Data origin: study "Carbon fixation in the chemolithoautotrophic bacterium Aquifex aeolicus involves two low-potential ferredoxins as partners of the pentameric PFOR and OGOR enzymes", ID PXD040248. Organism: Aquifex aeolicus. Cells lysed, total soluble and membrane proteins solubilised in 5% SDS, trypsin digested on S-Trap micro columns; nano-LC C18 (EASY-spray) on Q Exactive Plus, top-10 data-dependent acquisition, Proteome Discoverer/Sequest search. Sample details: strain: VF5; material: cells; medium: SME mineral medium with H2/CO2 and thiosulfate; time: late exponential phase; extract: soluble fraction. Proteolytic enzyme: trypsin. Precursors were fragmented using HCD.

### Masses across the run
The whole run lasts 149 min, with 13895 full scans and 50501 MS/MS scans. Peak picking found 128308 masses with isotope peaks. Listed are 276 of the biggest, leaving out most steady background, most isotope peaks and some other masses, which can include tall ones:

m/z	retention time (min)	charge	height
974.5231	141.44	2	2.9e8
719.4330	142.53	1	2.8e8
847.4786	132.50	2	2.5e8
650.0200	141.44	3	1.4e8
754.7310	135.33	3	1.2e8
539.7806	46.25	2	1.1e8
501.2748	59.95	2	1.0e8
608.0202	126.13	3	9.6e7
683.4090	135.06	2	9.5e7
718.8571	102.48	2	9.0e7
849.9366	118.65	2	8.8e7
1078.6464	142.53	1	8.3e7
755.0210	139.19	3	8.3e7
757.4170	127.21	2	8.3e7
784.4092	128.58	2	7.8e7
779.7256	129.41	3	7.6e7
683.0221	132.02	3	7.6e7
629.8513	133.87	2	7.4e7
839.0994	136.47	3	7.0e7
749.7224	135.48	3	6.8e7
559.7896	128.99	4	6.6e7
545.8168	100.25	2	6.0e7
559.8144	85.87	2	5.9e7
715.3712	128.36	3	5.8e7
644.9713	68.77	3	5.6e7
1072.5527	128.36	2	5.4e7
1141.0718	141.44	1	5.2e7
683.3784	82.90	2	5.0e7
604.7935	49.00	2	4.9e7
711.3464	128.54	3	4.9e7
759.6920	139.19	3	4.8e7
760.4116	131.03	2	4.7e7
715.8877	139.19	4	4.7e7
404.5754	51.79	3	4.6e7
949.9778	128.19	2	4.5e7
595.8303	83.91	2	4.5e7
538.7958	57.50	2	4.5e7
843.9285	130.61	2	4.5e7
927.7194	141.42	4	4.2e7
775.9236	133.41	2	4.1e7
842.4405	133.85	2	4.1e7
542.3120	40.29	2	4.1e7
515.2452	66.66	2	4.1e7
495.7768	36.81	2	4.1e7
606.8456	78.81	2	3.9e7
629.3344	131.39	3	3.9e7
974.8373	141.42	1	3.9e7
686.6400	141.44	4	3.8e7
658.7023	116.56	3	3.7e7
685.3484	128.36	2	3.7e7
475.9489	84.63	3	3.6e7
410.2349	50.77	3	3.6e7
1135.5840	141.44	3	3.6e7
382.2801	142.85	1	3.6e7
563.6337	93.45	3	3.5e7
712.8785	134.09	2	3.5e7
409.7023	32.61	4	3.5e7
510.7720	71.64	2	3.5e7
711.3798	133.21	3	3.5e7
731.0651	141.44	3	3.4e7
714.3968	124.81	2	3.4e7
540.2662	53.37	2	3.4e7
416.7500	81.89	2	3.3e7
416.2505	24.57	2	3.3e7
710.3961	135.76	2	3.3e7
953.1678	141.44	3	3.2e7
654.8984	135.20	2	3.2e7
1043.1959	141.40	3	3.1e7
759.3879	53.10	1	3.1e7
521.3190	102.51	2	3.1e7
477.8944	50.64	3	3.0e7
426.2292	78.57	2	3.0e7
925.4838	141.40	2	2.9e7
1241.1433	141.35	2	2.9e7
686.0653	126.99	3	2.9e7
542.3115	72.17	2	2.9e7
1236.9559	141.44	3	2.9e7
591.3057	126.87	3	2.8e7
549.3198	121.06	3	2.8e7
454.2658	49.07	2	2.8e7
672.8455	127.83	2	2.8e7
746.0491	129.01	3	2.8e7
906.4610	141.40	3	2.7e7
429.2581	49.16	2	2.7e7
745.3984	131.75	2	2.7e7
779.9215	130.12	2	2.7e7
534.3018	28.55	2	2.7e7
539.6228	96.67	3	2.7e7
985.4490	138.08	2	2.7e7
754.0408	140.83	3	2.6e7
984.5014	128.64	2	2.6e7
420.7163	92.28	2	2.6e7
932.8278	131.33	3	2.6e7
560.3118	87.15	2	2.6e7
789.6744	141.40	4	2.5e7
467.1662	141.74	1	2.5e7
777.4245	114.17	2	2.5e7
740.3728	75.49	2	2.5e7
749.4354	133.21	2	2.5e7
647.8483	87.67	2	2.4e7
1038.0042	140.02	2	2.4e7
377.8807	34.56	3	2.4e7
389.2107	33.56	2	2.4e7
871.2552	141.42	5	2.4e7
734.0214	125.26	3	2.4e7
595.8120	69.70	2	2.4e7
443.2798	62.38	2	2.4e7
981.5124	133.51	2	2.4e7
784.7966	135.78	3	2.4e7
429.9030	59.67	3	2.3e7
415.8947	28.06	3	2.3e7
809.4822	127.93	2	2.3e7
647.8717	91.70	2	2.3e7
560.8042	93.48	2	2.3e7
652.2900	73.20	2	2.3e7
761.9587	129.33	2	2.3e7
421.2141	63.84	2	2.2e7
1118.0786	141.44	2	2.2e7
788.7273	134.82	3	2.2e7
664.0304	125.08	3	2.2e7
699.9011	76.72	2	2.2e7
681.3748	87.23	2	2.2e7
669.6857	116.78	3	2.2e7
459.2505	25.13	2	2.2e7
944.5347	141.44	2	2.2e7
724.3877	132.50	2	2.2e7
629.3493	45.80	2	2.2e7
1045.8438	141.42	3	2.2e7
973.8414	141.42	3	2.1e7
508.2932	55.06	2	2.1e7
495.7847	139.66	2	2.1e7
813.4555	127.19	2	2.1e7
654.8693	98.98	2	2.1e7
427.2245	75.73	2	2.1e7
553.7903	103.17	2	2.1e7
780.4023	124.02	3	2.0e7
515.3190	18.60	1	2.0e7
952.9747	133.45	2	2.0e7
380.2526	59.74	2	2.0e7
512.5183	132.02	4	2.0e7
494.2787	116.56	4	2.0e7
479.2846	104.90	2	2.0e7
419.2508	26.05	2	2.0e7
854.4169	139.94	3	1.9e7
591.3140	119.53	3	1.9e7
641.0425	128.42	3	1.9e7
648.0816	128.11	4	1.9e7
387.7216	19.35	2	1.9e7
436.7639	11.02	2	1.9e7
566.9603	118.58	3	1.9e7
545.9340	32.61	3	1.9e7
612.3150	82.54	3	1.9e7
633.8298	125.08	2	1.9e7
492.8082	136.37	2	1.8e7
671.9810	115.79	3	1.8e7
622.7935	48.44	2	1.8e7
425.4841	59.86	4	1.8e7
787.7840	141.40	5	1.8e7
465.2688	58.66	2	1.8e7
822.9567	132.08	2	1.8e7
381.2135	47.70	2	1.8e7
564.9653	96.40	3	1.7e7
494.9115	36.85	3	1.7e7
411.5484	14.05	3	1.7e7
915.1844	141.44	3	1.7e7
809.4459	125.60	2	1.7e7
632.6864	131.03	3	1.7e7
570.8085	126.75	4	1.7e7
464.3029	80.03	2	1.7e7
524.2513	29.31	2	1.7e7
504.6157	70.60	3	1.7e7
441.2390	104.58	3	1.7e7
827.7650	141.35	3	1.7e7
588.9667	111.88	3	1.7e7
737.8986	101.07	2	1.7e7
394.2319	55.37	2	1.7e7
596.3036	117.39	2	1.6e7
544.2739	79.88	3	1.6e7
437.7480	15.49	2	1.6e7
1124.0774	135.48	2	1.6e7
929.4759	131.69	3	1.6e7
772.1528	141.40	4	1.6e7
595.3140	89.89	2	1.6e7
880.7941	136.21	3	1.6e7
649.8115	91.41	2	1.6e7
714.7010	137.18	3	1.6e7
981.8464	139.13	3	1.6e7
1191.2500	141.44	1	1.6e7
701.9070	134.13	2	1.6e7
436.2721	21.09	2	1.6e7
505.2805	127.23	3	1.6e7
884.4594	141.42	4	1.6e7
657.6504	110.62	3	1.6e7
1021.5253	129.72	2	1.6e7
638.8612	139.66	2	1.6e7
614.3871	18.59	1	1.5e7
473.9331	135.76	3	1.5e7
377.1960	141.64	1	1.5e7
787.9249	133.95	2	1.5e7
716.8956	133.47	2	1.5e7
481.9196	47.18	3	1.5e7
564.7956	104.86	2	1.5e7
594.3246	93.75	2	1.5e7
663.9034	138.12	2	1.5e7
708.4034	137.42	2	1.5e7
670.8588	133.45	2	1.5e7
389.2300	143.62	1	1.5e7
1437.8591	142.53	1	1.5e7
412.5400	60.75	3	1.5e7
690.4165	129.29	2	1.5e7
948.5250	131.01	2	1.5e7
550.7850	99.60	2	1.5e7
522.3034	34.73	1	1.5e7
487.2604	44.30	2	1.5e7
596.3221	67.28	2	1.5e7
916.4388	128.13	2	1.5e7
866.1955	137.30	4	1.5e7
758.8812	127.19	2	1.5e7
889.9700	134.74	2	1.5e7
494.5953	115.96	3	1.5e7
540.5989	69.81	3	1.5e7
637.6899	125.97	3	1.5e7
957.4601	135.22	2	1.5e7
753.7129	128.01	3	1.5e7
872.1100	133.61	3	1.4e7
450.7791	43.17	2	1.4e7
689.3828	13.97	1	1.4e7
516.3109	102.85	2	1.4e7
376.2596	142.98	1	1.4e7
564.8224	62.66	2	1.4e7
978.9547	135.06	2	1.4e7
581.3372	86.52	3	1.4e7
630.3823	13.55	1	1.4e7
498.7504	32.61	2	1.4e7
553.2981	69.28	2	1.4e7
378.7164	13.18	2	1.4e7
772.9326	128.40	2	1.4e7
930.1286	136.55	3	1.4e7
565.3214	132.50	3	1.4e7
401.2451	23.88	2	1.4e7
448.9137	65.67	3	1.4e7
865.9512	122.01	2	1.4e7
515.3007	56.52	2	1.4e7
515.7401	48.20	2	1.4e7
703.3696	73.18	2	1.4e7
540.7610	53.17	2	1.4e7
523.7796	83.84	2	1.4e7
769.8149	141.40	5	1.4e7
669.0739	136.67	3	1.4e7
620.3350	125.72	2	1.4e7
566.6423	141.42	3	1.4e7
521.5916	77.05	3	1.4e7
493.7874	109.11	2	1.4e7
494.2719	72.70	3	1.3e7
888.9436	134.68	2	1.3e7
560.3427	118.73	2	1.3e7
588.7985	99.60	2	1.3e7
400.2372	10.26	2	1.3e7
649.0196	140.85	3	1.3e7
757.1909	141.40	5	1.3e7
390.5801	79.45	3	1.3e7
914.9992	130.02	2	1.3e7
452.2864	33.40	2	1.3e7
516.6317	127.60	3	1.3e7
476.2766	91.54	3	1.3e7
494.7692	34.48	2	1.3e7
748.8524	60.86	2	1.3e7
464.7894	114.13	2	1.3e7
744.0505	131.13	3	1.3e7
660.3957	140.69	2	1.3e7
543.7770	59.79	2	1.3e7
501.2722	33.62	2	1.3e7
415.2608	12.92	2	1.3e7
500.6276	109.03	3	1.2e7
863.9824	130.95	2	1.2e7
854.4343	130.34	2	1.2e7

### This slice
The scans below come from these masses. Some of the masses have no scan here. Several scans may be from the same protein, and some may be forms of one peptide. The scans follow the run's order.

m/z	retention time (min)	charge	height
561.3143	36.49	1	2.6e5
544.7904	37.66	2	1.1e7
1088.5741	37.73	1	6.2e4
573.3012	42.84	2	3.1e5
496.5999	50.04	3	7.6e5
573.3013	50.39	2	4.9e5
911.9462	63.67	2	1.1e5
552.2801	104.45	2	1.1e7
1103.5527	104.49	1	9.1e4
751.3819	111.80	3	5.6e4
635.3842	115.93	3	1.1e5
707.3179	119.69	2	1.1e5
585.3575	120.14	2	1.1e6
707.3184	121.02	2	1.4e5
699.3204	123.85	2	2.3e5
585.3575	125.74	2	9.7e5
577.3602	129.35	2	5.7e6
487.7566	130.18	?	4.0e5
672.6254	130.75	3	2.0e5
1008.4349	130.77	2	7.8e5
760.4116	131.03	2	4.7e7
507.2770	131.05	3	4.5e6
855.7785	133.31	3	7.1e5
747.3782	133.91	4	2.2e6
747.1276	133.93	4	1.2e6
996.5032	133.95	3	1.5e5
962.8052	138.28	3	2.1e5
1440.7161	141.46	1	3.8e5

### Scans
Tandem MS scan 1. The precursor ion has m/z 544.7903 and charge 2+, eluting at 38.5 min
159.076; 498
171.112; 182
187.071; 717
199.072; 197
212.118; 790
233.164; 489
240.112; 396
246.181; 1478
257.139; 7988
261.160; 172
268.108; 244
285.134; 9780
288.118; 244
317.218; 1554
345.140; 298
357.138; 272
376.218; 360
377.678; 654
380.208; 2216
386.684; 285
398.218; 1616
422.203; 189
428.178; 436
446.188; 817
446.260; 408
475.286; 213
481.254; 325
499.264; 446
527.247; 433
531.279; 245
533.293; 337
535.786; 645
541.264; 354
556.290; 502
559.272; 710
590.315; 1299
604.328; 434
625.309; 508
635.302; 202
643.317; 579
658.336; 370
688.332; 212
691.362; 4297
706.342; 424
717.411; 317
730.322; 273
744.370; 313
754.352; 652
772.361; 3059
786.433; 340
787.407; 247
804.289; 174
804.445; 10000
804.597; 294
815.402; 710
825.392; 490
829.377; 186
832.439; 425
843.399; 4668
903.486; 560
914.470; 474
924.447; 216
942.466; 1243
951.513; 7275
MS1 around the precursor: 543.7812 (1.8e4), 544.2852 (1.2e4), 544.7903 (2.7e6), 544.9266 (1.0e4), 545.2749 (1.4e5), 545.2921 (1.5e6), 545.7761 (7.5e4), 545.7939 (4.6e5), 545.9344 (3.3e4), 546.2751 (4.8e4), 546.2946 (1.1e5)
Annotation: 159.076 int(TG), 171.112 int(AV), 233.164 int(FI-CO), 246.181 y(2), 257.139 a(2), 261.160 int(FI), 285.134 b(2), 288.118 int(SEA), 317.218 y(3), 345.140 int(GSEA), 377.678 b(7)-H2O 2+, 380.208 b(3)-H2O, 386.684 b(7) 2+, 398.218 b(3), 422.203 b(8) 2+, 446.260 y(4), 481.254 b(4)-H2O, 499.264 b(4), 533.293 y(5), 535.786 precursor-H2O 2+, 556.290 b(5), 590.315 y(6), 625.309 b(6)-H2O, 643.317 b(6), 691.362 y(7), 744.370 a(7), 754.352 b(7)-H2O, 772.361 b(7), 786.433 y(8)-H2O, 804.445 y(8), 815.402 a(8), 825.392 b(8)-H2O, 843.399 b(8), 914.470 a(9), 942.466 b(9), 951.513 y(9)
Sequences that fit:
#1 HFITGSEAVK (confidence 0.99)
Protein: Ferredoxin oxidoreductase alpha subunit (forA1, O67254)
Probably mixed in: GEADLEVTQK (2+), giving 187.071 b(2), 376.218 y(3), 475.286 y(4), 604.328 y(5), 717.411 y(6), 832.439 y(7)

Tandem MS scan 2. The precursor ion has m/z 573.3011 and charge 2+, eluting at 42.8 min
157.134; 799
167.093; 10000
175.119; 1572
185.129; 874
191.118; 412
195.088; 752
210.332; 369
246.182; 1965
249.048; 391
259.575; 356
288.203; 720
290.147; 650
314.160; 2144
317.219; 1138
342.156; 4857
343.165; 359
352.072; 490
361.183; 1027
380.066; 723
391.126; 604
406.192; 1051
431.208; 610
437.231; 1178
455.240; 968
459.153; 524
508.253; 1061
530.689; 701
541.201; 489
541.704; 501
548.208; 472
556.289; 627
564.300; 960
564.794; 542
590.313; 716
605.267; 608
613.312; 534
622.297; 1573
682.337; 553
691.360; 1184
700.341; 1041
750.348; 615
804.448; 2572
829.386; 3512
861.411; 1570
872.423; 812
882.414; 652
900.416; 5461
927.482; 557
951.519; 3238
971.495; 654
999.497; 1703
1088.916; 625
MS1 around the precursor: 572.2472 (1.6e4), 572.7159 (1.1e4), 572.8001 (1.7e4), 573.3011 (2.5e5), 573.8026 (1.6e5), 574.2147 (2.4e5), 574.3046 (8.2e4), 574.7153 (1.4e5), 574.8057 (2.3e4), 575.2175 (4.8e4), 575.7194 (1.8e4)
Compared with scan 1, the neutral mass is about 57.02 Da heavier. The peaks in common include that scan's y(2), y(3), y(6), y(7), y(8) and y(9). Shifted by that mass: that scan's b(2) to 342.156, b(3) to 455.240, b(4) to 556.289, b(5) to 613.312, b(6) to 700.341.
Annotation: 167.093 a(1), 246.182 y(2), 314.160 a(2), 317.219 y(3), 342.156 b(2), 406.192 b(7)-H2O 2+, 437.231 b(3)-H2O, 455.240 b(3), 556.289 b(4), 564.300 precursor-H2O 2+, 564.794 precursor-NH3 2+, 590.313 y(6), 613.312 b(5), 682.337 b(6)-H2O, 691.360 y(7), 700.341 b(6), 804.448 y(8), 829.386 b(7), 872.423 a(8), 882.414 b(8)-H2O, 900.416 b(8), 951.519 y(9), 971.495 a(9), 999.497 b(9)
Sequences that fit:
#1 H[Carbamidomethyl]FITGSEAVK (confidence 0.60)
#2 [Carbamidomethyl]-HFITGSEAVK (confidence 0.30)
The fragments leave the site open.
Protein: Ferredoxin oxidoreductase alpha subunit (forA1, O67254)

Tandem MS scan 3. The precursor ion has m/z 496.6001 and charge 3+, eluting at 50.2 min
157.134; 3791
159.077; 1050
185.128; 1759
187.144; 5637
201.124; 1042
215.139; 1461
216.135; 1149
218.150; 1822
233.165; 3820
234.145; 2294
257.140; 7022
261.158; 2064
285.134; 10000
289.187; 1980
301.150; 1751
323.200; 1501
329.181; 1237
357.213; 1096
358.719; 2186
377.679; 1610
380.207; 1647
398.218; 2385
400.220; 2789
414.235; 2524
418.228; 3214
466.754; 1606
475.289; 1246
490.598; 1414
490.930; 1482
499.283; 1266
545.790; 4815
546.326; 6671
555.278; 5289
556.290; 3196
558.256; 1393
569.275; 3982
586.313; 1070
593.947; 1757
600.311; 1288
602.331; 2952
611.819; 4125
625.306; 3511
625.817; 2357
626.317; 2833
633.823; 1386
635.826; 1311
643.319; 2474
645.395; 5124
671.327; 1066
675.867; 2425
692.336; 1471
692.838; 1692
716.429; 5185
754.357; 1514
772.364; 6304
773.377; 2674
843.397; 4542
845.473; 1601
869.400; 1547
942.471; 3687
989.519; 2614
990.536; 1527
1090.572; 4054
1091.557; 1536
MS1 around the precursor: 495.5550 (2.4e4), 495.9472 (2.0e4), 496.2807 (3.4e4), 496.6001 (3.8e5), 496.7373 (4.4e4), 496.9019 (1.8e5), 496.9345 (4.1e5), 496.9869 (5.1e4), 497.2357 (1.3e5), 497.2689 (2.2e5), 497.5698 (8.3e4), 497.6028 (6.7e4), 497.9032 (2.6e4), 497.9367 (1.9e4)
Relative to scan 1, this peptide measures about 399.21 Da heavier. The peaks in common include scan 1's b(2), b(3), b(5), b(6), b(7), b(8) and b(9). Moved by the same mass: that scan's y(2) to 645.395 (y(6) here), y(3) to 716.429 (y(7) here), y(4) to 845.473 (y(8) here), y(6) to 989.519 (y(10) here), y(7) to 1090.572 (y(11) here).
Annotation: 159.077 int(TG), 187.144 int(IT-CO), 201.124 y(2)-NH3, 215.139 int(IT), 218.150 y(2), 233.165 int(FI-CO), 257.140 a(2), 261.158 int(FI), 285.134 b(2), 289.187 y(3), 323.200 y(6) 2+, 329.181 int(KEA), 357.213 int(VKE), 358.719 y(7) 2+, 377.679 b(7)-H2O 2+, 380.207 b(3)-H2O, 398.218 b(3), 400.220 y(4)-H2O, 414.235 y(8)-H2O 2+, 418.228 y(4), 466.754 y(9) 2+, 490.598 precursor-H2O 3+, 490.930 precursor-NH3 3+, 545.790 y(11) 2+, 546.326 y(5), 556.290 b(5), 600.311 b(11) 2+, 602.331 y(12) 2+, 625.306 b(6)-H2O, 635.826 b(12) 2+, 643.319 b(6), 645.395 y(6), 675.867 y(13) 2+, 716.429 y(7), 754.357 b(7)-H2O, 772.364 b(7), 843.397 b(8), 845.473 y(8), 942.471 b(9), 989.519 y(10), 1090.572 y(11)
Sequences that fit:
#1 HFITGSEAVKEAAK (confidence 0.99)
Protein: Ferredoxin oxidoreductase alpha subunit (forA1, O67254)

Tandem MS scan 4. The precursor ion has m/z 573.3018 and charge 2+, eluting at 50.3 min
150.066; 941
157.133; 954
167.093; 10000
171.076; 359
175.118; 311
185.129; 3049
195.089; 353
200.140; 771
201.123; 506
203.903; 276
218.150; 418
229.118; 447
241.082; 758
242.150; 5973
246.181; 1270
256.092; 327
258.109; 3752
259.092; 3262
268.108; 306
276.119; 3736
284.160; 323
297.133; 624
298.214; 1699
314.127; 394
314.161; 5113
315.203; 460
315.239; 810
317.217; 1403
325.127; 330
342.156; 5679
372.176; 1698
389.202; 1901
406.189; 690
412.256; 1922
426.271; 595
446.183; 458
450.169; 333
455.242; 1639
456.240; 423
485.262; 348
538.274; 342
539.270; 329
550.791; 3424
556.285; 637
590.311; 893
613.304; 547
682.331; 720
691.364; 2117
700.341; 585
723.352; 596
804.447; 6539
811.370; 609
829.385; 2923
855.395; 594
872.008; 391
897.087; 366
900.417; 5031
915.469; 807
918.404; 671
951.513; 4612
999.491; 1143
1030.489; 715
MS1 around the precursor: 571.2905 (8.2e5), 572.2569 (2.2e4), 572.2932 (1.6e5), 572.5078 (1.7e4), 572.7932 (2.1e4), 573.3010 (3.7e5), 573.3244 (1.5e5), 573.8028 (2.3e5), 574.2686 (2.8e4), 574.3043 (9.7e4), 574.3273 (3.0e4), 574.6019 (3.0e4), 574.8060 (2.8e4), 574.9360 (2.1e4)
Relative to scan 1, the neutral mass is about 57.02 Da heavier. Recurring here: that scan's y(2), y(3), y(6), y(7), y(8) and y(9). Moved by the same mass: scan 1's b(2) to 342.156, b(3) to 455.242, b(4) to 556.285, b(5) to 613.304, b(6) to 700.341.
Annotation: 167.093 a(1), 246.181 y(2), 314.161 a(2), 317.217 y(3), 342.156 b(2), 406.189 b(7)-H2O 2+, 455.242 b(3), 538.274 b(4)-H2O, 556.285 b(4), 590.311 y(6), 613.304 b(5), 682.331 b(6)-H2O, 691.364 y(7), 700.341 b(6), 804.447 y(8), 811.370 b(7)-H2O, 829.385 b(7), 900.417 b(8), 951.513 y(9), 999.491 b(9)
Sequences that fit:
#1 H[Carbamidomethyl]FITGSEAVK (confidence 0.60)
#2 [Carbamidomethyl]-HFITGSEAVK (confidence 0.30)
The fragments leave the site open.
Protein: Ferredoxin oxidoreductase alpha subunit (forA1, O67254)

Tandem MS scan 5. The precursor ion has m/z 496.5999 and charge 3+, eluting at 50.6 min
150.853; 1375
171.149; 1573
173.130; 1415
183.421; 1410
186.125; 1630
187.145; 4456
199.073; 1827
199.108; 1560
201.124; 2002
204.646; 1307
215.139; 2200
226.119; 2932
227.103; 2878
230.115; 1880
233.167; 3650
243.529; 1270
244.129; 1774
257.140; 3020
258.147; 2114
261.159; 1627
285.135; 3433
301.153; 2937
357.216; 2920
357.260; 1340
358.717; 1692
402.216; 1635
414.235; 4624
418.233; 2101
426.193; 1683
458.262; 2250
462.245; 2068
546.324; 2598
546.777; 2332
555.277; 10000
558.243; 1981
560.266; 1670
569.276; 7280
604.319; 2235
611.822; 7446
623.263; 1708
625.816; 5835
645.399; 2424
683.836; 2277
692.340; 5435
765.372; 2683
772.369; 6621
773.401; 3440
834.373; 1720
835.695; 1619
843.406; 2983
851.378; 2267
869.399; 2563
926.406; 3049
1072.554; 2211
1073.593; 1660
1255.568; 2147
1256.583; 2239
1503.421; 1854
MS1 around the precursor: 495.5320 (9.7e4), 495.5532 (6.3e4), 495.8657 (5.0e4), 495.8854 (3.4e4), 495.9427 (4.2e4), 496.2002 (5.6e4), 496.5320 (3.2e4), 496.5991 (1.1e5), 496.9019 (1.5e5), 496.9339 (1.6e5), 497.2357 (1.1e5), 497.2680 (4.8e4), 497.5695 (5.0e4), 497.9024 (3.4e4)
The same precursor as scan 3 and at about the same time. Shared peaks include scan 3's b(2), b(7), b(8), y(4), y(5), y(6) and y(7) 2+.
Annotation: 201.124 y(2)-NH3, 257.140 a(2), 285.135 b(2), 357.216 int(VKE), 358.717 y(7) 2+, 414.235 y(8)-H2O 2+, 418.233 y(4), 546.324 y(5), 645.399 y(6), 772.369 b(7), 843.406 b(8)
Sequences that fit:
#1 HFITGSEAVKEAAK (confidence 0.90)
Protein: Ferredoxin oxidoreductase alpha subunit (forA1, O67254)

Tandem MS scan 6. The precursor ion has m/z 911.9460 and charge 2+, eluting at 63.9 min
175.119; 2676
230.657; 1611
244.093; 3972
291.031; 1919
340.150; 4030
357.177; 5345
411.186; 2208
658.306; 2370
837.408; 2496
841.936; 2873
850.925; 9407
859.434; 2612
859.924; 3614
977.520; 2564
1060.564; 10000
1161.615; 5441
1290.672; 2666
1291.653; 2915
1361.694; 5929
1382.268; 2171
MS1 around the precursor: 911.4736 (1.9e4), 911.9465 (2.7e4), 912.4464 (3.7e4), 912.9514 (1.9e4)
Annotation: none
Sequences that fit: no peptide assigned

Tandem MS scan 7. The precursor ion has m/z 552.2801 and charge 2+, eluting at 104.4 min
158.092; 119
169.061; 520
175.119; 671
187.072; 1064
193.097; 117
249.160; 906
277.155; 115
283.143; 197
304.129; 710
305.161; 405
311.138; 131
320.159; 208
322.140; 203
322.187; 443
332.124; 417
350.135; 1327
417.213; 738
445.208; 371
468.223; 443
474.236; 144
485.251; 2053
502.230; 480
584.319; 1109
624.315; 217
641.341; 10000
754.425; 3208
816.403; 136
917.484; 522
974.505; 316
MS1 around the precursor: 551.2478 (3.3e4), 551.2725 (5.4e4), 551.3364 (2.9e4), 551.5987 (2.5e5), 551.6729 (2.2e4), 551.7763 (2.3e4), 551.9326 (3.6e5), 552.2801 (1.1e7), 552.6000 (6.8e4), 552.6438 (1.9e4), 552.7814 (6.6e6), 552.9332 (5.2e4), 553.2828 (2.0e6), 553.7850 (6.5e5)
Annotation: 158.092 y(1)-NH3, 169.061 b(2)-H2O, 175.119 y(1), 187.072 b(2), 249.160 int(YI-CO), 277.155 int(YI), 283.143 int(YF-CO), 305.161 y(2)-NH3, 311.138 int(YF), 320.159 int(GVY), 322.140 a(3), 322.187 y(2), 332.124 b(3)-H2O, 350.135 b(3), 445.208 b(4)-H2O, 468.223 y(3)-NH3, 485.251 y(3), 502.230 b(5)-H2O, 584.319 y(4), 624.315 y(5)-NH3, 641.341 y(5), 754.425 y(6), 917.484 y(7), 974.505 y(8)
Sequences that fit:
#1 EGYIGVYFR (confidence 0.99)
Protein: Ferredoxin oxidoreductase alpha subunit (forA1, O67254)

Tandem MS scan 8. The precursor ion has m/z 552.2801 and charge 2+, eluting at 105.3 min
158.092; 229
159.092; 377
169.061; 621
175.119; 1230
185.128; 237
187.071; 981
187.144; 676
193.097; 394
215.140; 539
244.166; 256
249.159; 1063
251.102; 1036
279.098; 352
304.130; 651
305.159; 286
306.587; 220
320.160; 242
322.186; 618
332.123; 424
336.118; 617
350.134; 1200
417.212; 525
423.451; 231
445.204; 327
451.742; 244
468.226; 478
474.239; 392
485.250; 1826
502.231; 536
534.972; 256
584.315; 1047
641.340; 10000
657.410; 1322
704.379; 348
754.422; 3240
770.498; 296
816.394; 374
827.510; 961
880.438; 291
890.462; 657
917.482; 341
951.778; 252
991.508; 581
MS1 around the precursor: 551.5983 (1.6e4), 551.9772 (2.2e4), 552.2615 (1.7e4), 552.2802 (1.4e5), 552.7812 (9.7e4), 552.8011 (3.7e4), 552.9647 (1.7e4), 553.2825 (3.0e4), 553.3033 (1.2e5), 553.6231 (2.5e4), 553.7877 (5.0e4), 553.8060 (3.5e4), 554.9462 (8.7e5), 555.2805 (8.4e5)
The same precursor as scan 7. The peaks in common include that scan's b(3), y(1), y(2), y(3), y(4), y(5), y(6) and y(7).
Annotation: 158.092 y(1)-NH3, 169.061 b(2)-H2O, 175.119 y(1), 187.071 b(2), 305.159 y(2)-NH3, 320.160 int(GVY), 322.186 y(2), 332.123 b(3)-H2O, 350.134 b(3), 445.204 b(4)-H2O, 468.226 y(3)-NH3, 485.250 y(3), 502.231 b(5)-H2O, 584.315 y(4), 641.340 y(5), 754.422 y(6), 917.482 y(7)
Sequences that fit:
#1 EGYIGVYFR (confidence 0.99)
Protein: Ferredoxin oxidoreductase alpha subunit (forA1, O67254)

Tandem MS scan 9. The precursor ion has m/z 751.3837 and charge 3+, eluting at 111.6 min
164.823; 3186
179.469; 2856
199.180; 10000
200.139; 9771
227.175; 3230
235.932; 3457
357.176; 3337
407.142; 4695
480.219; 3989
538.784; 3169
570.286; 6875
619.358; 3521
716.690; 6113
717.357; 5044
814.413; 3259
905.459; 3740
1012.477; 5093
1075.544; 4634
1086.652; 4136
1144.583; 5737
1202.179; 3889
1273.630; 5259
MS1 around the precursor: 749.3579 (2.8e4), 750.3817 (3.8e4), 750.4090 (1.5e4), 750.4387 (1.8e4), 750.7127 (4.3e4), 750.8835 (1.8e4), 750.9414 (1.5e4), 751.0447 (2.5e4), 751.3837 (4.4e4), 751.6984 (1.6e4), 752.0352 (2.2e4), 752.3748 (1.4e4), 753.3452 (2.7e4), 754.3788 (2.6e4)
Annotation: none
Sequences that fit: not identified

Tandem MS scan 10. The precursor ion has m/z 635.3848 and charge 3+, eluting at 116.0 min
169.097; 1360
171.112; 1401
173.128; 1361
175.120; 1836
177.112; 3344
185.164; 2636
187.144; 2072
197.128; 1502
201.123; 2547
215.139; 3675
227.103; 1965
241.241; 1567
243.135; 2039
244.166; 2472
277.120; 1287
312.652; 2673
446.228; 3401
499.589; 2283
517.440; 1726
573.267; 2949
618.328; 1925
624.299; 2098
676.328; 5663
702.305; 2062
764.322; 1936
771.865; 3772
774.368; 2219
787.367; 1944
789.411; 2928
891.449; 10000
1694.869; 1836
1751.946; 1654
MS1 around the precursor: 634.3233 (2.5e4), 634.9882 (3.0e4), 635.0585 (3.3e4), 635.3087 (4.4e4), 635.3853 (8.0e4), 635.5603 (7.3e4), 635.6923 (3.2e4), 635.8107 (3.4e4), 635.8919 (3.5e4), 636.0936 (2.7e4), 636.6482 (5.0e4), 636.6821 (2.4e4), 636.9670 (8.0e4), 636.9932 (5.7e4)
Annotation: none
Sequences that fit: unassigned

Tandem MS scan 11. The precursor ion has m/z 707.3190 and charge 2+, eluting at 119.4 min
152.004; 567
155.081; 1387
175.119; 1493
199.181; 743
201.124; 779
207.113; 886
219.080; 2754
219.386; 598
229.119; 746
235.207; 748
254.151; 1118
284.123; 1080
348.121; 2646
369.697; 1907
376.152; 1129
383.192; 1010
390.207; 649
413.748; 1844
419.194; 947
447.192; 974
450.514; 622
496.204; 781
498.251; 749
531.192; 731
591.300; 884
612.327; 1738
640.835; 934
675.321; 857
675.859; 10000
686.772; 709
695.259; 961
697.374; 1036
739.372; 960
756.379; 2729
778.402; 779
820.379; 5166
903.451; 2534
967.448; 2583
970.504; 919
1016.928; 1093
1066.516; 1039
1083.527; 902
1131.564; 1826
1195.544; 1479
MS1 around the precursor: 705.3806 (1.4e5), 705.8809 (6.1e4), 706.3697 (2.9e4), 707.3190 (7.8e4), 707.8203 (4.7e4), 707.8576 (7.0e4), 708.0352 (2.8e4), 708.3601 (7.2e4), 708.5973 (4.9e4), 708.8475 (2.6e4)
Annotation: 155.081 b(2)-CH4SO, 175.119 y(1), 219.080 b(2), 284.123 b(3)-CH4SO, 348.121 b(3), 376.152 int(M[Oxidation]EV), 383.192 b(4)-CH4SO, 390.207 y(4), 419.194 a(4), 447.192 b(4), 675.321 precursor-CH4SO 2+, 756.379 y(7)-CH4SO, 820.379 y(7), 903.451 y(8)-CH4SO, 967.448 y(8), 1066.516 y(9), 1131.564 y(10)-CH4SO, 1195.544 y(10)
Sequences that fit:
#1 AM[Oxidation]EVFPM[Oxidation]WAGSR (confidence 0.98)
Protein: Ferredoxin oxidoreductase alpha subunit (forA1, O67254)

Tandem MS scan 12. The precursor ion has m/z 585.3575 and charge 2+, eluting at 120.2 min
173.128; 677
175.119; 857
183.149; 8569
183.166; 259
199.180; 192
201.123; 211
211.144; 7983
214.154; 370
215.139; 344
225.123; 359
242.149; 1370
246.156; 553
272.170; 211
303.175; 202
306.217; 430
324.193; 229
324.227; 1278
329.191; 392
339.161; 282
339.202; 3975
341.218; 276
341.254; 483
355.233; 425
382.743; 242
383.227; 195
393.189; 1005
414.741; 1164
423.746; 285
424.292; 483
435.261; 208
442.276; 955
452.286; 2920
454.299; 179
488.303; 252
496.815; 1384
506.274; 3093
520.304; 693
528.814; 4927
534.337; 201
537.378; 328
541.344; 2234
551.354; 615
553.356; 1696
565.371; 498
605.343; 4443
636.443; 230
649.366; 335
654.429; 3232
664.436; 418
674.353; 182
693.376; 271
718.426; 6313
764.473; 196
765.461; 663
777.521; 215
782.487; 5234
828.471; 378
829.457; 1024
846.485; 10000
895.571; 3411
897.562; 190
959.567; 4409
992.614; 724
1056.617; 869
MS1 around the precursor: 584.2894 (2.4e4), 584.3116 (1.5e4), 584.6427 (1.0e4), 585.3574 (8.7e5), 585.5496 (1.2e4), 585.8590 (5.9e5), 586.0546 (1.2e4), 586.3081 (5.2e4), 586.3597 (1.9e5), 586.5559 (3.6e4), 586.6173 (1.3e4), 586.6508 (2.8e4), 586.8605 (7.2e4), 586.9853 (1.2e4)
Annotation: 175.119 y(1), 183.149 a(2), 211.144 b(2), 214.154 int(IQ-CO), 242.149 int(IQ), 246.156 y(2), 303.175 y(5) 2+, 306.217 b(3)-H2O, 324.227 b(3), 329.191 y(3)-CH4SO, 339.202 int(PIQ), 341.218 int(QLV), 355.233 int(IQL), 393.189 y(3), 423.746 y(7) 2+, 424.292 a(4), 435.261 b(4)-NH3, 442.276 y(4)-CH4SO, 452.286 b(4), 454.299 int(IQLV), 496.815 y(9)-CH4SO 2+, 506.274 y(4), 520.304 y(9)-NH3 2+, 528.814 y(9) 2+, 537.378 a(5), 541.344 y(5)-CH4SO, 551.354 int(PIQLV), 553.356 precursor-CH4SO 2+, 565.371 b(5), 605.343 y(5), 636.443 a(6), 654.429 y(6)-CH4SO, 664.436 b(6), 718.426 y(6), 777.521 b(7), 782.487 y(7)-CH4SO, 829.457 y(7)-NH3, 846.485 y(7), 895.571 y(8)-CH4SO, 959.567 y(8), 1056.617 y(9)
Sequences that fit:
#1 LPIQLVLM[Oxidation]AR (confidence 0.99)
Protein: Ferredoxin oxidoreductase alpha subunit (forA1, O67254)

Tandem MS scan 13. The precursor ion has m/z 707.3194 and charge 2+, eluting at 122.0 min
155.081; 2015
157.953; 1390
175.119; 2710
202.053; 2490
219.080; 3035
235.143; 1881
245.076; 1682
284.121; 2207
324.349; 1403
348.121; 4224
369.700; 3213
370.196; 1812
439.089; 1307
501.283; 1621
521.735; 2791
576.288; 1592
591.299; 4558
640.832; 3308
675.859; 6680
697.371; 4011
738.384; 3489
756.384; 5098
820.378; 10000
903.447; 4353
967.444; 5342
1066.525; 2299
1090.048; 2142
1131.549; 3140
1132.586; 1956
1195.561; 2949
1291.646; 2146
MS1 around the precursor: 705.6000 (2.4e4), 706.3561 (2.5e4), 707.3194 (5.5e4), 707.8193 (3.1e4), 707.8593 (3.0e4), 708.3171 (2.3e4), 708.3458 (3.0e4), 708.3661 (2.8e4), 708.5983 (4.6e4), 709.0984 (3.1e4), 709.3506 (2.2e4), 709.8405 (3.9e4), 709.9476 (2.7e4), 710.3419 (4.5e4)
Same precursor as scan 11, but 3 min later. The peaks in common include scan 11's b(2), b(3), y(1), y(7), y(8) and y(10).
Annotation: 155.081 b(2)-CH4SO, 175.119 y(1), 219.080 b(2), 348.121 b(3), 576.288 y(5), 756.384 y(7)-CH4SO, 820.378 y(7), 903.447 y(8)-CH4SO, 967.444 y(8), 1195.561 y(10)
Sequences that fit:
#1 AM[Oxidation]EVFPM[Oxidation]WAGSR (confidence 0.99)
Protein: Ferredoxin oxidoreductase alpha subunit (forA1, O67254)

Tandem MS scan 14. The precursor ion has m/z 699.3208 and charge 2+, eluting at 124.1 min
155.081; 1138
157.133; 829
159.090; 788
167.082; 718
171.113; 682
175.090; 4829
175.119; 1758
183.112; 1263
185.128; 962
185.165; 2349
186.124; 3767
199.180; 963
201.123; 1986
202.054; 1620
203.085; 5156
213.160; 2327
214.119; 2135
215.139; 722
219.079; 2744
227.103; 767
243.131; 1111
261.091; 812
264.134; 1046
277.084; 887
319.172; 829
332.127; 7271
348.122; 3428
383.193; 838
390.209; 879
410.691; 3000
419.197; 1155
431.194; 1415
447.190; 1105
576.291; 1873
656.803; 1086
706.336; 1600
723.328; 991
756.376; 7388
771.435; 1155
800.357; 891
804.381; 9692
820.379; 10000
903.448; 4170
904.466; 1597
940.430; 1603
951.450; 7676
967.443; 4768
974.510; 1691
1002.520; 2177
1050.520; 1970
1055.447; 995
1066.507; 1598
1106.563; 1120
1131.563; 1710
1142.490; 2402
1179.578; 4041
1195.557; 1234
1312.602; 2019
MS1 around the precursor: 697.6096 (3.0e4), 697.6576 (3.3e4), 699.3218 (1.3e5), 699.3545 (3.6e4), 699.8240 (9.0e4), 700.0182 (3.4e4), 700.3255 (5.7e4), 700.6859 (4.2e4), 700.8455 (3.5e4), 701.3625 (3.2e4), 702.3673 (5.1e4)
Compared with scan 11, this peptide measures about 16.00 Da lighter. Shared peaks include that scan's y(1), y(4), y(7), y(8), y(9) and y(10). Shifted by that mass: that scan's b(2) to 203.085, b(3) to 332.127, b(4) to 431.194.
Annotation: 159.090 imm W, 175.090 a(2), 175.119 y(1), 203.085 b(2), 319.172 y(3), 332.127 b(3), 390.209 y(4), 410.691 y(7) 2+, 431.194 b(4), 576.291 y(5), 723.328 y(6), 756.376 y(7)-CH4SO, 820.379 y(7), 903.448 y(8)-CH4SO, 967.443 y(8), 1002.520 y(9)-CH4SO, 1066.507 y(9), 1131.563 y(10)-CH4SO, 1195.557 y(10)
Sequences that fit:
#1 AMEVFPM[Oxidation]WAGSR (confidence 0.98)
Protein: Ferredoxin oxidoreductase alpha subunit (forA1, O67254)

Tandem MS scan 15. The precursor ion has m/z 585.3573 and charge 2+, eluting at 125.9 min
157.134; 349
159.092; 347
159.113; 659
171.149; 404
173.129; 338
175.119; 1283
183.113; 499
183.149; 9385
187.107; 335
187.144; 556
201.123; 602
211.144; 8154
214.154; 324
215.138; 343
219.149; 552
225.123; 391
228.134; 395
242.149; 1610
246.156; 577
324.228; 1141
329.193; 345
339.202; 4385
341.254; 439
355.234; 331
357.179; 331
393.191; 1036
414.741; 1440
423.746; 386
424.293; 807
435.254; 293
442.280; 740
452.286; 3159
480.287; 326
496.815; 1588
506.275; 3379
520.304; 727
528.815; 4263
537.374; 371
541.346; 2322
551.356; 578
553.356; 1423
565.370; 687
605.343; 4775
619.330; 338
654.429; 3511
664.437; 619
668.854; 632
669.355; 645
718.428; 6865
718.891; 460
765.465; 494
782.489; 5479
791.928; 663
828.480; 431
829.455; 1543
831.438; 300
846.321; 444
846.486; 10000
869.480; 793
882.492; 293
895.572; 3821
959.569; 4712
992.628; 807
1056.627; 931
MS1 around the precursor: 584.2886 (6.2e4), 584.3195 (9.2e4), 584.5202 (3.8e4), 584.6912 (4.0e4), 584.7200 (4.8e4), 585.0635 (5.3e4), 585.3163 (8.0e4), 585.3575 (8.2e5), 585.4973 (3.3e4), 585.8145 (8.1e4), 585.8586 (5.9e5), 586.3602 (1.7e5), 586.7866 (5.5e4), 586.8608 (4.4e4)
The same precursor as scan 12, but 6 min later. Recurring here: scan 12's y(4), y(5), y(6), y(7), y(7) 2+, y(8), y(9) and y(9) 2+.
Annotation: 175.119 y(1), 183.149 a(2), 211.144 b(2), 214.154 int(IQ-CO), 242.149 int(IQ), 246.156 y(2), 324.228 b(3), 329.193 y(3)-CH4SO, 339.202 int(PIQ), 355.234 int(IQL), 393.191 y(3), 423.746 y(7) 2+, 424.293 a(4), 442.280 y(4)-CH4SO, 452.286 b(4), 480.287 y(8) 2+, 496.815 y(9)-CH4SO 2+, 506.275 y(4), 520.304 y(9)-NH3 2+, 528.815 y(9) 2+, 537.374 a(5), 541.346 y(5)-CH4SO, 551.356 int(PIQLV), 553.356 precursor-CH4SO 2+, 565.370 b(5), 605.343 y(5), 654.429 y(6)-CH4SO, 664.437 b(6), 718.428 y(6), 782.489 y(7)-CH4SO, 829.455 y(7)-NH3, 846.486 y(7), 895.572 y(8)-CH4SO, 959.569 y(8), 992.628 y(9)-CH4SO, 1056.627 y(9)
Sequences that fit:
#1 LPIQLVLM[Oxidation]AR (confidence 0.99)
Protein: Ferredoxin oxidoreductase alpha subunit (forA1, O67254)

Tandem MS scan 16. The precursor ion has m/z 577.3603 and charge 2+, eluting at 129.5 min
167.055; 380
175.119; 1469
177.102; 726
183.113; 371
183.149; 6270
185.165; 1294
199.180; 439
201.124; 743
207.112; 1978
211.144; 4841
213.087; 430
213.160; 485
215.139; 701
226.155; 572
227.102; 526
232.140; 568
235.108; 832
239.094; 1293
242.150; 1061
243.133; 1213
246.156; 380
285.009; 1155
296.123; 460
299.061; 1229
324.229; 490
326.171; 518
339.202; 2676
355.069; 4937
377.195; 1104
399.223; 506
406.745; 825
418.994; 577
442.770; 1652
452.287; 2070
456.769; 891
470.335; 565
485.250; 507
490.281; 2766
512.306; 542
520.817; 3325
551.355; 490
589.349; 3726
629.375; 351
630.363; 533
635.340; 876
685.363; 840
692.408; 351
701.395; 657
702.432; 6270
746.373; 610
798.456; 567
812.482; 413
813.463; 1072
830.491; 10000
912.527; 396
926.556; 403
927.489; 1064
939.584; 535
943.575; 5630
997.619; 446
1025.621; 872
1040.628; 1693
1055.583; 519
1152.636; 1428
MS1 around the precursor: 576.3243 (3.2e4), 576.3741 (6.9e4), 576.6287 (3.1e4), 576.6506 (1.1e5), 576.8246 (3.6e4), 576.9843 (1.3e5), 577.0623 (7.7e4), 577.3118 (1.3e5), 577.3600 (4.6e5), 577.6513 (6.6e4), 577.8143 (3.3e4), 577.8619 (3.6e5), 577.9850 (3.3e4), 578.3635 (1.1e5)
Against scan 15, the neutral mass is about 15.99 Da lighter. Shared peaks include that scan's b(2), b(3), b(4), y(1) and y(2). Moved by the same mass: scan 15's y(3) to 377.195, y(4) to 490.281, y(5) to 589.349, y(6) to 702.432, y(7) to 830.491.
Annotation: 175.119 y(1), 183.149 a(2), 185.165 int(LV-CO), 211.144 b(2), 213.160 int(LV), 242.150 int(IQ), 246.156 y(2), 324.229 b(3), 339.202 int(PIQ), 377.195 y(3), 452.287 b(4), 490.281 y(4), 512.306 y(9)-NH3 2+, 520.817 y(9) 2+, 551.355 int(PIQLV), 589.349 y(5), 702.432 y(6), 813.463 y(7)-NH3, 830.491 y(7), 926.556 y(8)-NH3, 943.575 y(8), 1040.628 y(9)
Sequences that fit:
#1 LPIQLVLMAR (confidence 0.99)
Protein: Ferredoxin oxidoreductase alpha subunit (forA1, O67254)

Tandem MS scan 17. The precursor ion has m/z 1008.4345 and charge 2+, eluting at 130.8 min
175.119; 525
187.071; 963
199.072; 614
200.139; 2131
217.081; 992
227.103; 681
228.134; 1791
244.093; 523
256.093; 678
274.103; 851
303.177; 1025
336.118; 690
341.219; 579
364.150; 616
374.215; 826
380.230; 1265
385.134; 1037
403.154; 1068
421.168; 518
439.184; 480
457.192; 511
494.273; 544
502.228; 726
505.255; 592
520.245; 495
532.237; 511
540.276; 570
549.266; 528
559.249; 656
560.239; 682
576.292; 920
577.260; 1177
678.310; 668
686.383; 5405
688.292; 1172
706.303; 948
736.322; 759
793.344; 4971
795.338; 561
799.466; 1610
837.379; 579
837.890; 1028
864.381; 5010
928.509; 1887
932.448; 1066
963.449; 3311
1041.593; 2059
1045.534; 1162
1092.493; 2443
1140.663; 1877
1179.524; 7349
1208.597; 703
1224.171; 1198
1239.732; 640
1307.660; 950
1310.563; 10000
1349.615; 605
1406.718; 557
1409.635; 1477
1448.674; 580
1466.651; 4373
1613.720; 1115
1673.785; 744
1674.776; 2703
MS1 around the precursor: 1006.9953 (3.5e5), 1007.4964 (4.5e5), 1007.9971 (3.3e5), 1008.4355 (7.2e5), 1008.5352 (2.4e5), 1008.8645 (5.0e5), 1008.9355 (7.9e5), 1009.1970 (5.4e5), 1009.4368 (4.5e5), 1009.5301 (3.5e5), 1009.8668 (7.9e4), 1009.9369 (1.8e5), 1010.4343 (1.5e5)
Annotation: 175.119 y(1), 187.071 b(2), 199.072 int(ES-H2O), 217.081 int(ES), 228.134 int(VAG), 256.093 b(3)-H2O, 274.103 b(3), 303.177 y(3), 364.150 int(SEF), 374.215 y(4), 385.134 b(4)-H2O, 505.255 y(5), 576.292 y(6), 678.310 a(7), 688.292 b(7)-H2O, 706.303 b(7), 736.322 y(7), 793.344 y(8), 864.381 y(9), 963.449 y(10), 1092.493 y(11), 1179.524 y(12), 1310.563 y(13), 1409.635 y(14), 1466.651 y(15), 1613.720 y(16)
Sequences that fit:
#1 GESEFGVMSEVAGC[Carbamidomethyl]AMAGAR (confidence 0.99)
Protein: Ferredoxin oxidoreductase alpha subunit (forA1, O67254)
Probably mixed in: GYDQLPPGKNPPEDIYVVIEIPQGSAVK (3+), giving 336.118 b(3), 577.260 b(5), 686.383 y(7), 799.466 y(8), 928.509 y(9), 1041.593 y(10), 1140.663 y(11), 1239.732 y(12)

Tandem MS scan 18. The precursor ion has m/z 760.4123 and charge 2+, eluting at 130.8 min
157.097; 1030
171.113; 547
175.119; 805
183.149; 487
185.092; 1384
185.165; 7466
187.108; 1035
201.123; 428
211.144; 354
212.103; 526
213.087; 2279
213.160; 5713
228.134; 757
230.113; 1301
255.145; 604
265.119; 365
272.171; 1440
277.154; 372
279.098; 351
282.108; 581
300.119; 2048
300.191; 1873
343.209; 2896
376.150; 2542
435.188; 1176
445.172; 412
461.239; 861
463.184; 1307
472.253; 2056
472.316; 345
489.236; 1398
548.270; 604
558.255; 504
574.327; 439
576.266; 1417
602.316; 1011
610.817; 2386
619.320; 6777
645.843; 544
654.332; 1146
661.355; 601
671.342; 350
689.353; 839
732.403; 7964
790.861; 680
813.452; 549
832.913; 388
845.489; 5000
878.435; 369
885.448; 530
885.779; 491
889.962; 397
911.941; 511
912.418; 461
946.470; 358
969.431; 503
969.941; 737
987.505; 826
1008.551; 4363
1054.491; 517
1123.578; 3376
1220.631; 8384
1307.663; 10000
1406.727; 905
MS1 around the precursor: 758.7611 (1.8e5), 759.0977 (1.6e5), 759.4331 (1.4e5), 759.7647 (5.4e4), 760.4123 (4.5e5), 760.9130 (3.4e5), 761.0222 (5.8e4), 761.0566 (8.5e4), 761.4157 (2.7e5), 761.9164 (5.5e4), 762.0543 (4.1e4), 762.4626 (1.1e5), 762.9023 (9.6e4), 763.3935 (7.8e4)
Annotation: 157.097 int(SP-CO), 175.119 y(1), 185.092 int(SP), 185.165 a(2), 187.108 int(VS), 213.087 int(PD), 213.160 b(2), 255.145 y(2)-NH3, 272.171 y(2), 277.154 int(YL), 279.098 int(DY), 282.108 int(SPD-H2O), 300.119 int(SPD), 300.191 b(3), 343.209 y(3), 376.150 int(PDY), 461.239 int(LFEA), 463.184 int(SPDY), 472.253 y(4), 489.236 int(PDYL), 602.316 int(PDYLL), 610.817 y(10) 2+, 619.320 y(5), 654.332 y(11) 2+, 732.403 y(6), 845.489 y(7), 1008.551 y(8), 1123.578 y(9), 1220.631 y(10), 1307.663 y(11), 1406.727 y(12)
Sequences that fit:
#1 IVSPDYLLFEAPR (confidence 0.99)
Protein: Ferredoxin oxidoreductase alpha subunit (forA1, O67254)

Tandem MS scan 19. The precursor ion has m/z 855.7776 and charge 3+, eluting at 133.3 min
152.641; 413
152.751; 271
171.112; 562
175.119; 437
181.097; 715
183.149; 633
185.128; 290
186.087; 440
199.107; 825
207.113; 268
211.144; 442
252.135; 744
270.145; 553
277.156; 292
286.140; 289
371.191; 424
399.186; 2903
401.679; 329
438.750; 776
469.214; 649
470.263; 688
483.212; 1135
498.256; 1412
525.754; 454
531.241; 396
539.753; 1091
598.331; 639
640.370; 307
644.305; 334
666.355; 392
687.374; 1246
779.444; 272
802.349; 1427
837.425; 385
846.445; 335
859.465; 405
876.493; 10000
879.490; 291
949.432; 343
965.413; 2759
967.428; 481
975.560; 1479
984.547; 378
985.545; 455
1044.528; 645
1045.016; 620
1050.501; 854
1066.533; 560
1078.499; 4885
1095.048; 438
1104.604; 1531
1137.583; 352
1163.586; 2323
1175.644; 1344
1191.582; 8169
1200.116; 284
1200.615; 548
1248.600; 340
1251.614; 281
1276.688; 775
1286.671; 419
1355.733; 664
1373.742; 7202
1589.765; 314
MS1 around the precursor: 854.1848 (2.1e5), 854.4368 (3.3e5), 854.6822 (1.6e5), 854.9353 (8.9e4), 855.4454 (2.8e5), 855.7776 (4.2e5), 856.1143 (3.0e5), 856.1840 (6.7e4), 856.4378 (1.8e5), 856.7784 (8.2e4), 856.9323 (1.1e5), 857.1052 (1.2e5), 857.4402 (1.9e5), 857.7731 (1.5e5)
Annotation: none
Sequences that fit: none found

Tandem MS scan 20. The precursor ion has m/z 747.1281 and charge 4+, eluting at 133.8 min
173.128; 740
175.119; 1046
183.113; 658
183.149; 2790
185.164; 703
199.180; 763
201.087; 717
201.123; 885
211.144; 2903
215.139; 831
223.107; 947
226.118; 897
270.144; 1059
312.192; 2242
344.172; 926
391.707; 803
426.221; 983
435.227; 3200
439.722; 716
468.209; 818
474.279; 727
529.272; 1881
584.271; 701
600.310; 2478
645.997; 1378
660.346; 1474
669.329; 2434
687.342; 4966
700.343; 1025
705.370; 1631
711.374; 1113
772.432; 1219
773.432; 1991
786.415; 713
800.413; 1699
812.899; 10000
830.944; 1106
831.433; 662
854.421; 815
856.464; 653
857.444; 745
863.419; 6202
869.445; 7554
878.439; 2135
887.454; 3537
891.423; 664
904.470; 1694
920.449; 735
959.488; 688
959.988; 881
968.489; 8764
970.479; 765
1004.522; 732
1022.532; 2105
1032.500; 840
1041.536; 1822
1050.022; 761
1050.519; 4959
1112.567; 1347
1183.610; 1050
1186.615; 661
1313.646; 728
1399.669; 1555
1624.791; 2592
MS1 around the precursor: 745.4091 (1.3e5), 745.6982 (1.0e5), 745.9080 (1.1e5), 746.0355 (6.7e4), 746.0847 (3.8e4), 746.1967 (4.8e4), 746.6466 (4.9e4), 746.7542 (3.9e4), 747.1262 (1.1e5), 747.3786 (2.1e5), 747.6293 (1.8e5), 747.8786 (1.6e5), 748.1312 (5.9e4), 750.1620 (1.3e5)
Annotation: 173.128 int(SI-CO), 175.119 y(1), 183.113 int(SI-H2O), 183.149 int(PI-CO), 201.087 int(EA), 201.123 int(SI), 211.144 int(PI), 215.139 int(IT), 226.118 int(PQ), 312.192 int(PIT), 344.172 b(7) 2+, 391.707 b(8)-H2O 2+, 435.227 b(9)-H2O 2+, 474.279 y(3), 529.272 b(5), 584.271 int(PQSEAA), 600.310 b(6), 645.997 y(17) 3+, 660.346 y(5), 669.329 b(7)-H2O, 687.342 b(7), 700.343 y(12) 2+, 773.432 y(6), 812.899 y(14) 2+, 854.421 y(15)-H2O 2+, 863.419 y(15) 2+, 869.445 b(9)-H2O, 887.454 b(9), 904.470 y(7), 959.488 y(17)-H2O 2+, 959.988 y(17)-NH3 2+, 968.489 y(17) 2+, 1022.532 a(10), 1032.500 b(10)-H2O, 1041.536 y(8), 1050.022 y(18) 2+, 1050.519 b(10), 1112.567 y(9), 1183.610 y(10), 1399.669 y(12), 1624.791 y(14)
Sequences that fit:
#1 RASVDASISYPITPQSEAAHMLGELWR (confidence 0.99)
Protein: Ferredoxin oxidoreductase alpha subunit (forA1, O67254)

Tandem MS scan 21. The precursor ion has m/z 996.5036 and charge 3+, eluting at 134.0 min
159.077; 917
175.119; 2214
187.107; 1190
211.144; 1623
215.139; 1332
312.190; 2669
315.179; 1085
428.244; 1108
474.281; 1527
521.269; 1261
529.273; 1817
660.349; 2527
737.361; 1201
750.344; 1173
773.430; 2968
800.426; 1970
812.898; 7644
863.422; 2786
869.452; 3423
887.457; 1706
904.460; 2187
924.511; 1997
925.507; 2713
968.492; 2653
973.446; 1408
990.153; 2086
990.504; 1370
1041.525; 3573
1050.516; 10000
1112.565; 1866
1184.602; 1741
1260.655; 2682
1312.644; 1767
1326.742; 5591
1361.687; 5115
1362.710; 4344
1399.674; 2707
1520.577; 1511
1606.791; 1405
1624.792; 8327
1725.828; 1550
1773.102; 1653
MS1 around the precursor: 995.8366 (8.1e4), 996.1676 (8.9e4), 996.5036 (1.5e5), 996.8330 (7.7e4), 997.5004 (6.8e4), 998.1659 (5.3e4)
Annotation: 159.077 int(AS), 175.119 y(1), 187.107 int(SV), 211.144 int(PI), 215.139 int(IT), 312.190 int(PIT), 315.179 b(3), 474.281 y(3), 521.269 y(8) 2+, 529.273 b(5), 660.349 y(5), 773.430 y(6), 800.426 b(8), 812.898 y(14) 2+, 863.422 y(15) 2+, 869.452 b(9)-H2O, 887.457 b(9), 904.460 y(7), 968.492 y(17) 2+, 990.153 precursor-NH3 3+, 1041.525 y(8), 1050.516 b(10), 1112.565 y(9), 1184.602 y(21)-H2O 2+, 1260.655 b(12), 1312.644 y(11), 1361.687 b(13), 1399.674 y(12), 1606.791 y(14)-H2O, 1624.792 y(14), 1725.828 y(15)
Sequences that fit:
#1 RASVDASISYPITPQSEAAHMLGELWR picked at isotope +2 (confidence 0.99)
Protein: Ferredoxin oxidoreductase alpha subunit (forA1, O67254)

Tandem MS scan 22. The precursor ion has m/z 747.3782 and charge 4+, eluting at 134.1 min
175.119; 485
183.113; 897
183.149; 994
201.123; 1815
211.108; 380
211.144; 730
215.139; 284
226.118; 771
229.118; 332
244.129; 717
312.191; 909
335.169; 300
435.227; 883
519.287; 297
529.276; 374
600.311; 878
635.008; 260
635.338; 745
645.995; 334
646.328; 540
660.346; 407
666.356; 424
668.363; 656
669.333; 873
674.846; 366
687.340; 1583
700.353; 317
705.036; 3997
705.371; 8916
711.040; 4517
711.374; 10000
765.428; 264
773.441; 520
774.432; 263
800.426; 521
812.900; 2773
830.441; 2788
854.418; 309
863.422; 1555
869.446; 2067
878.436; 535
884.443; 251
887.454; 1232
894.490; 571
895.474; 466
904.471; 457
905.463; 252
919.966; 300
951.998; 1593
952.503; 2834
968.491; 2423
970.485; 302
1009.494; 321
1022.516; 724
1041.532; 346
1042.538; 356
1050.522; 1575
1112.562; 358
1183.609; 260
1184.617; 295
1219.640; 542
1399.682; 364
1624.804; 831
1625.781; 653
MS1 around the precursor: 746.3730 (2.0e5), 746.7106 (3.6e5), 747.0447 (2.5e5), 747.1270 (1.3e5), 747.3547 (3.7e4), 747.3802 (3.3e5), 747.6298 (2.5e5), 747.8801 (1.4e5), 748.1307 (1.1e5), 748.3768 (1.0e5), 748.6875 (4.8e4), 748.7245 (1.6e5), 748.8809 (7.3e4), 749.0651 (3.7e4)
Annotation: 175.119 y(1), 312.191 int(PIT), 335.169 b(7)-H2O 2+, 435.227 b(9)-H2O 2+, 529.276 b(5), 600.311 b(6), 645.995 y(17) 3+, 646.328 y(17) 3+ isotope, 660.346 y(5), 669.333 b(7)-H2O, 687.340 b(7), 800.426 b(8), 812.900 y(14) 2+, 854.418 y(15)-H2O 2+, 863.422 y(15) 2+, 869.446 b(9)-H2O, 887.454 b(9), 904.471 y(7), 919.966 y(16) 2+, 968.491 y(17) 2+, 1041.532 y(8), 1042.538 y(8) isotope, 1050.522 b(10), 1112.562 y(9), 1183.609 y(10), 1184.617 y(10) isotope, 1399.682 y(12), 1624.804 y(14)
Sequences that fit:
#1 RASVDASISYPITPQSEAAHMLGELWR picked at isotope +1 (confidence 0.99)
Protein: Ferredoxin oxidoreductase alpha subunit (forA1, O67254)

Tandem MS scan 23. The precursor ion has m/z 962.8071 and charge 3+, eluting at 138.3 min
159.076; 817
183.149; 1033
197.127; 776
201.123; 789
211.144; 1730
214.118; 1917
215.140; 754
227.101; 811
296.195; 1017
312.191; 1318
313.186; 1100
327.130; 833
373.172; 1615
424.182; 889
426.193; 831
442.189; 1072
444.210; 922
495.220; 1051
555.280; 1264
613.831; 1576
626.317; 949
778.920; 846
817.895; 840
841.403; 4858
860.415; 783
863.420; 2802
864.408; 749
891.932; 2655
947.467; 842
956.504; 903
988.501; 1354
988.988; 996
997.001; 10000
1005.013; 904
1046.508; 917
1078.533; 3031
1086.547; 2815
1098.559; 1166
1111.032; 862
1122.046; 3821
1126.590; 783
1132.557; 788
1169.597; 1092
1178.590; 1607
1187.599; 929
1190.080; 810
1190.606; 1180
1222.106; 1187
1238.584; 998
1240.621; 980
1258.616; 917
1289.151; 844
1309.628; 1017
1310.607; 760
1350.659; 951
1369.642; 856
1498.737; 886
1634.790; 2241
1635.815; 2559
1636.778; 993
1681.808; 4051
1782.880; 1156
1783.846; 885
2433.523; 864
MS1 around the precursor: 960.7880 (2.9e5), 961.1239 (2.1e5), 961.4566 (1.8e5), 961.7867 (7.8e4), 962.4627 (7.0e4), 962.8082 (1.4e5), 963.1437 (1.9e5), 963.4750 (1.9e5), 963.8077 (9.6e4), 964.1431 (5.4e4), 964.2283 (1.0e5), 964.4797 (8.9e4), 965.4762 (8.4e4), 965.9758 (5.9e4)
Annotation: 159.076 b(2), 183.149 int(PI-CO), 197.127 int(IT-H2O), 201.123 int(SI), 211.144 int(PI), 215.140 int(IT), 312.191 int(PIT), 373.172 b(4), 426.193 b(5)-H2O, 444.210 b(5), 626.317 b(7)-H2O, 841.403 y(14) 2+, 891.932 y(15) 2+, 997.001 y(17) 2+, 1078.533 y(18) 2+, 1086.547 b(11)-H2O, 1098.559 y(8), 1122.046 y(19) 2+, 1169.597 y(9), 1178.590 y(20) 2+, 1187.599 b(12)-H2O, 1222.106 y(21) 2+, 1240.621 y(10), 1681.808 y(14)
Sequences that fit:
#1 ASVDASISYPITPQSEAAHM[Carbamidomethyl]LGELWR (confidence 0.40)
#2 ASVDASISYPITPQSEAAH[Carbamidomethyl]MLGELWR (confidence 0.20)
#3 ASVDASISYPITPQSEAAHMLGE[Carbamidomethyl]LWR (confidence 0.15)
#4 something else (confidence 0.25)
The fragments leave the site open.
Protein: Ferredoxin oxidoreductase alpha subunit (forA1, O67254), if the peptide is right

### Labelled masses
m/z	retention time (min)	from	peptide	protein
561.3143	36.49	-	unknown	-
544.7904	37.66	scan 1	HFITGSEAVK	forA1
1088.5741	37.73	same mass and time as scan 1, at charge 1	HFITGSEAVK	forA1
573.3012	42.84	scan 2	H[Carbamidomethyl]FITGSEAVK (site uncertain)	forA1
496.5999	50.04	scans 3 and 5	HFITGSEAVKEAAK	forA1
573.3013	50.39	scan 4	H[Carbamidomethyl]FITGSEAVK (site uncertain)	forA1
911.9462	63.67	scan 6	unknown	-
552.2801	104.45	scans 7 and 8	EGYIGVYFR	forA1
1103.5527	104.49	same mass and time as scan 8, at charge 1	EGYIGVYFR	forA1
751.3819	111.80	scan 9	unknown	-
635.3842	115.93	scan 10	unknown	-
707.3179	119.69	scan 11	AM[Oxidation]EVFPM[Oxidation]WAGSR	forA1
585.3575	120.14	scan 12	LPIQLVLM[Oxidation]AR	forA1
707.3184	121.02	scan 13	AM[Oxidation]EVFPM[Oxidation]WAGSR	forA1
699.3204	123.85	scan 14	AMEVFPM[Oxidation]WAGSR	forA1
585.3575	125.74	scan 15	LPIQLVLM[Oxidation]AR	forA1
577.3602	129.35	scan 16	LPIQLVLMAR	forA1
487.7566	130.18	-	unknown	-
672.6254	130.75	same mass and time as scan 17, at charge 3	GESEFGVMSEVAGC[Carbamidomethyl]AMAGAR	forA1
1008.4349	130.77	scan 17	GESEFGVMSEVAGC[Carbamidomethyl]AMAGAR	forA1
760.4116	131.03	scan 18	IVSPDYLLFEAPR	forA1
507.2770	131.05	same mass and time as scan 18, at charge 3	IVSPDYLLFEAPR	forA1
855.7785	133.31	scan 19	unknown	-
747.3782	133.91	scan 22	RASVDASISYPITPQSEAAHMLGELWR picked at isotope +1	forA1
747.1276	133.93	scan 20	RASVDASISYPITPQSEAAHMLGELWR	forA1
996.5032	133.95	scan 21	RASVDASISYPITPQSEAAHMLGELWR picked at isotope +2	forA1
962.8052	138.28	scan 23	ASVDASISYPITPQSEAAHM[Carbamidomethyl]LGELWR (only a guess)	forA1, if the peptide is right
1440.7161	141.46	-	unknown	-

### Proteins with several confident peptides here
- Scans 1, 2, 3, 4, 5, 7, 8, 11, 12, 13, 14, 15, 16, 17, 18, 20, 21 and 22: 8 peptides of Ferredoxin oxidoreductase alpha subunit (forA1, O67254). These scans cover residues 19-31, 34-103 and 116-137 of its 404 residues. Scan 23 may belong here too.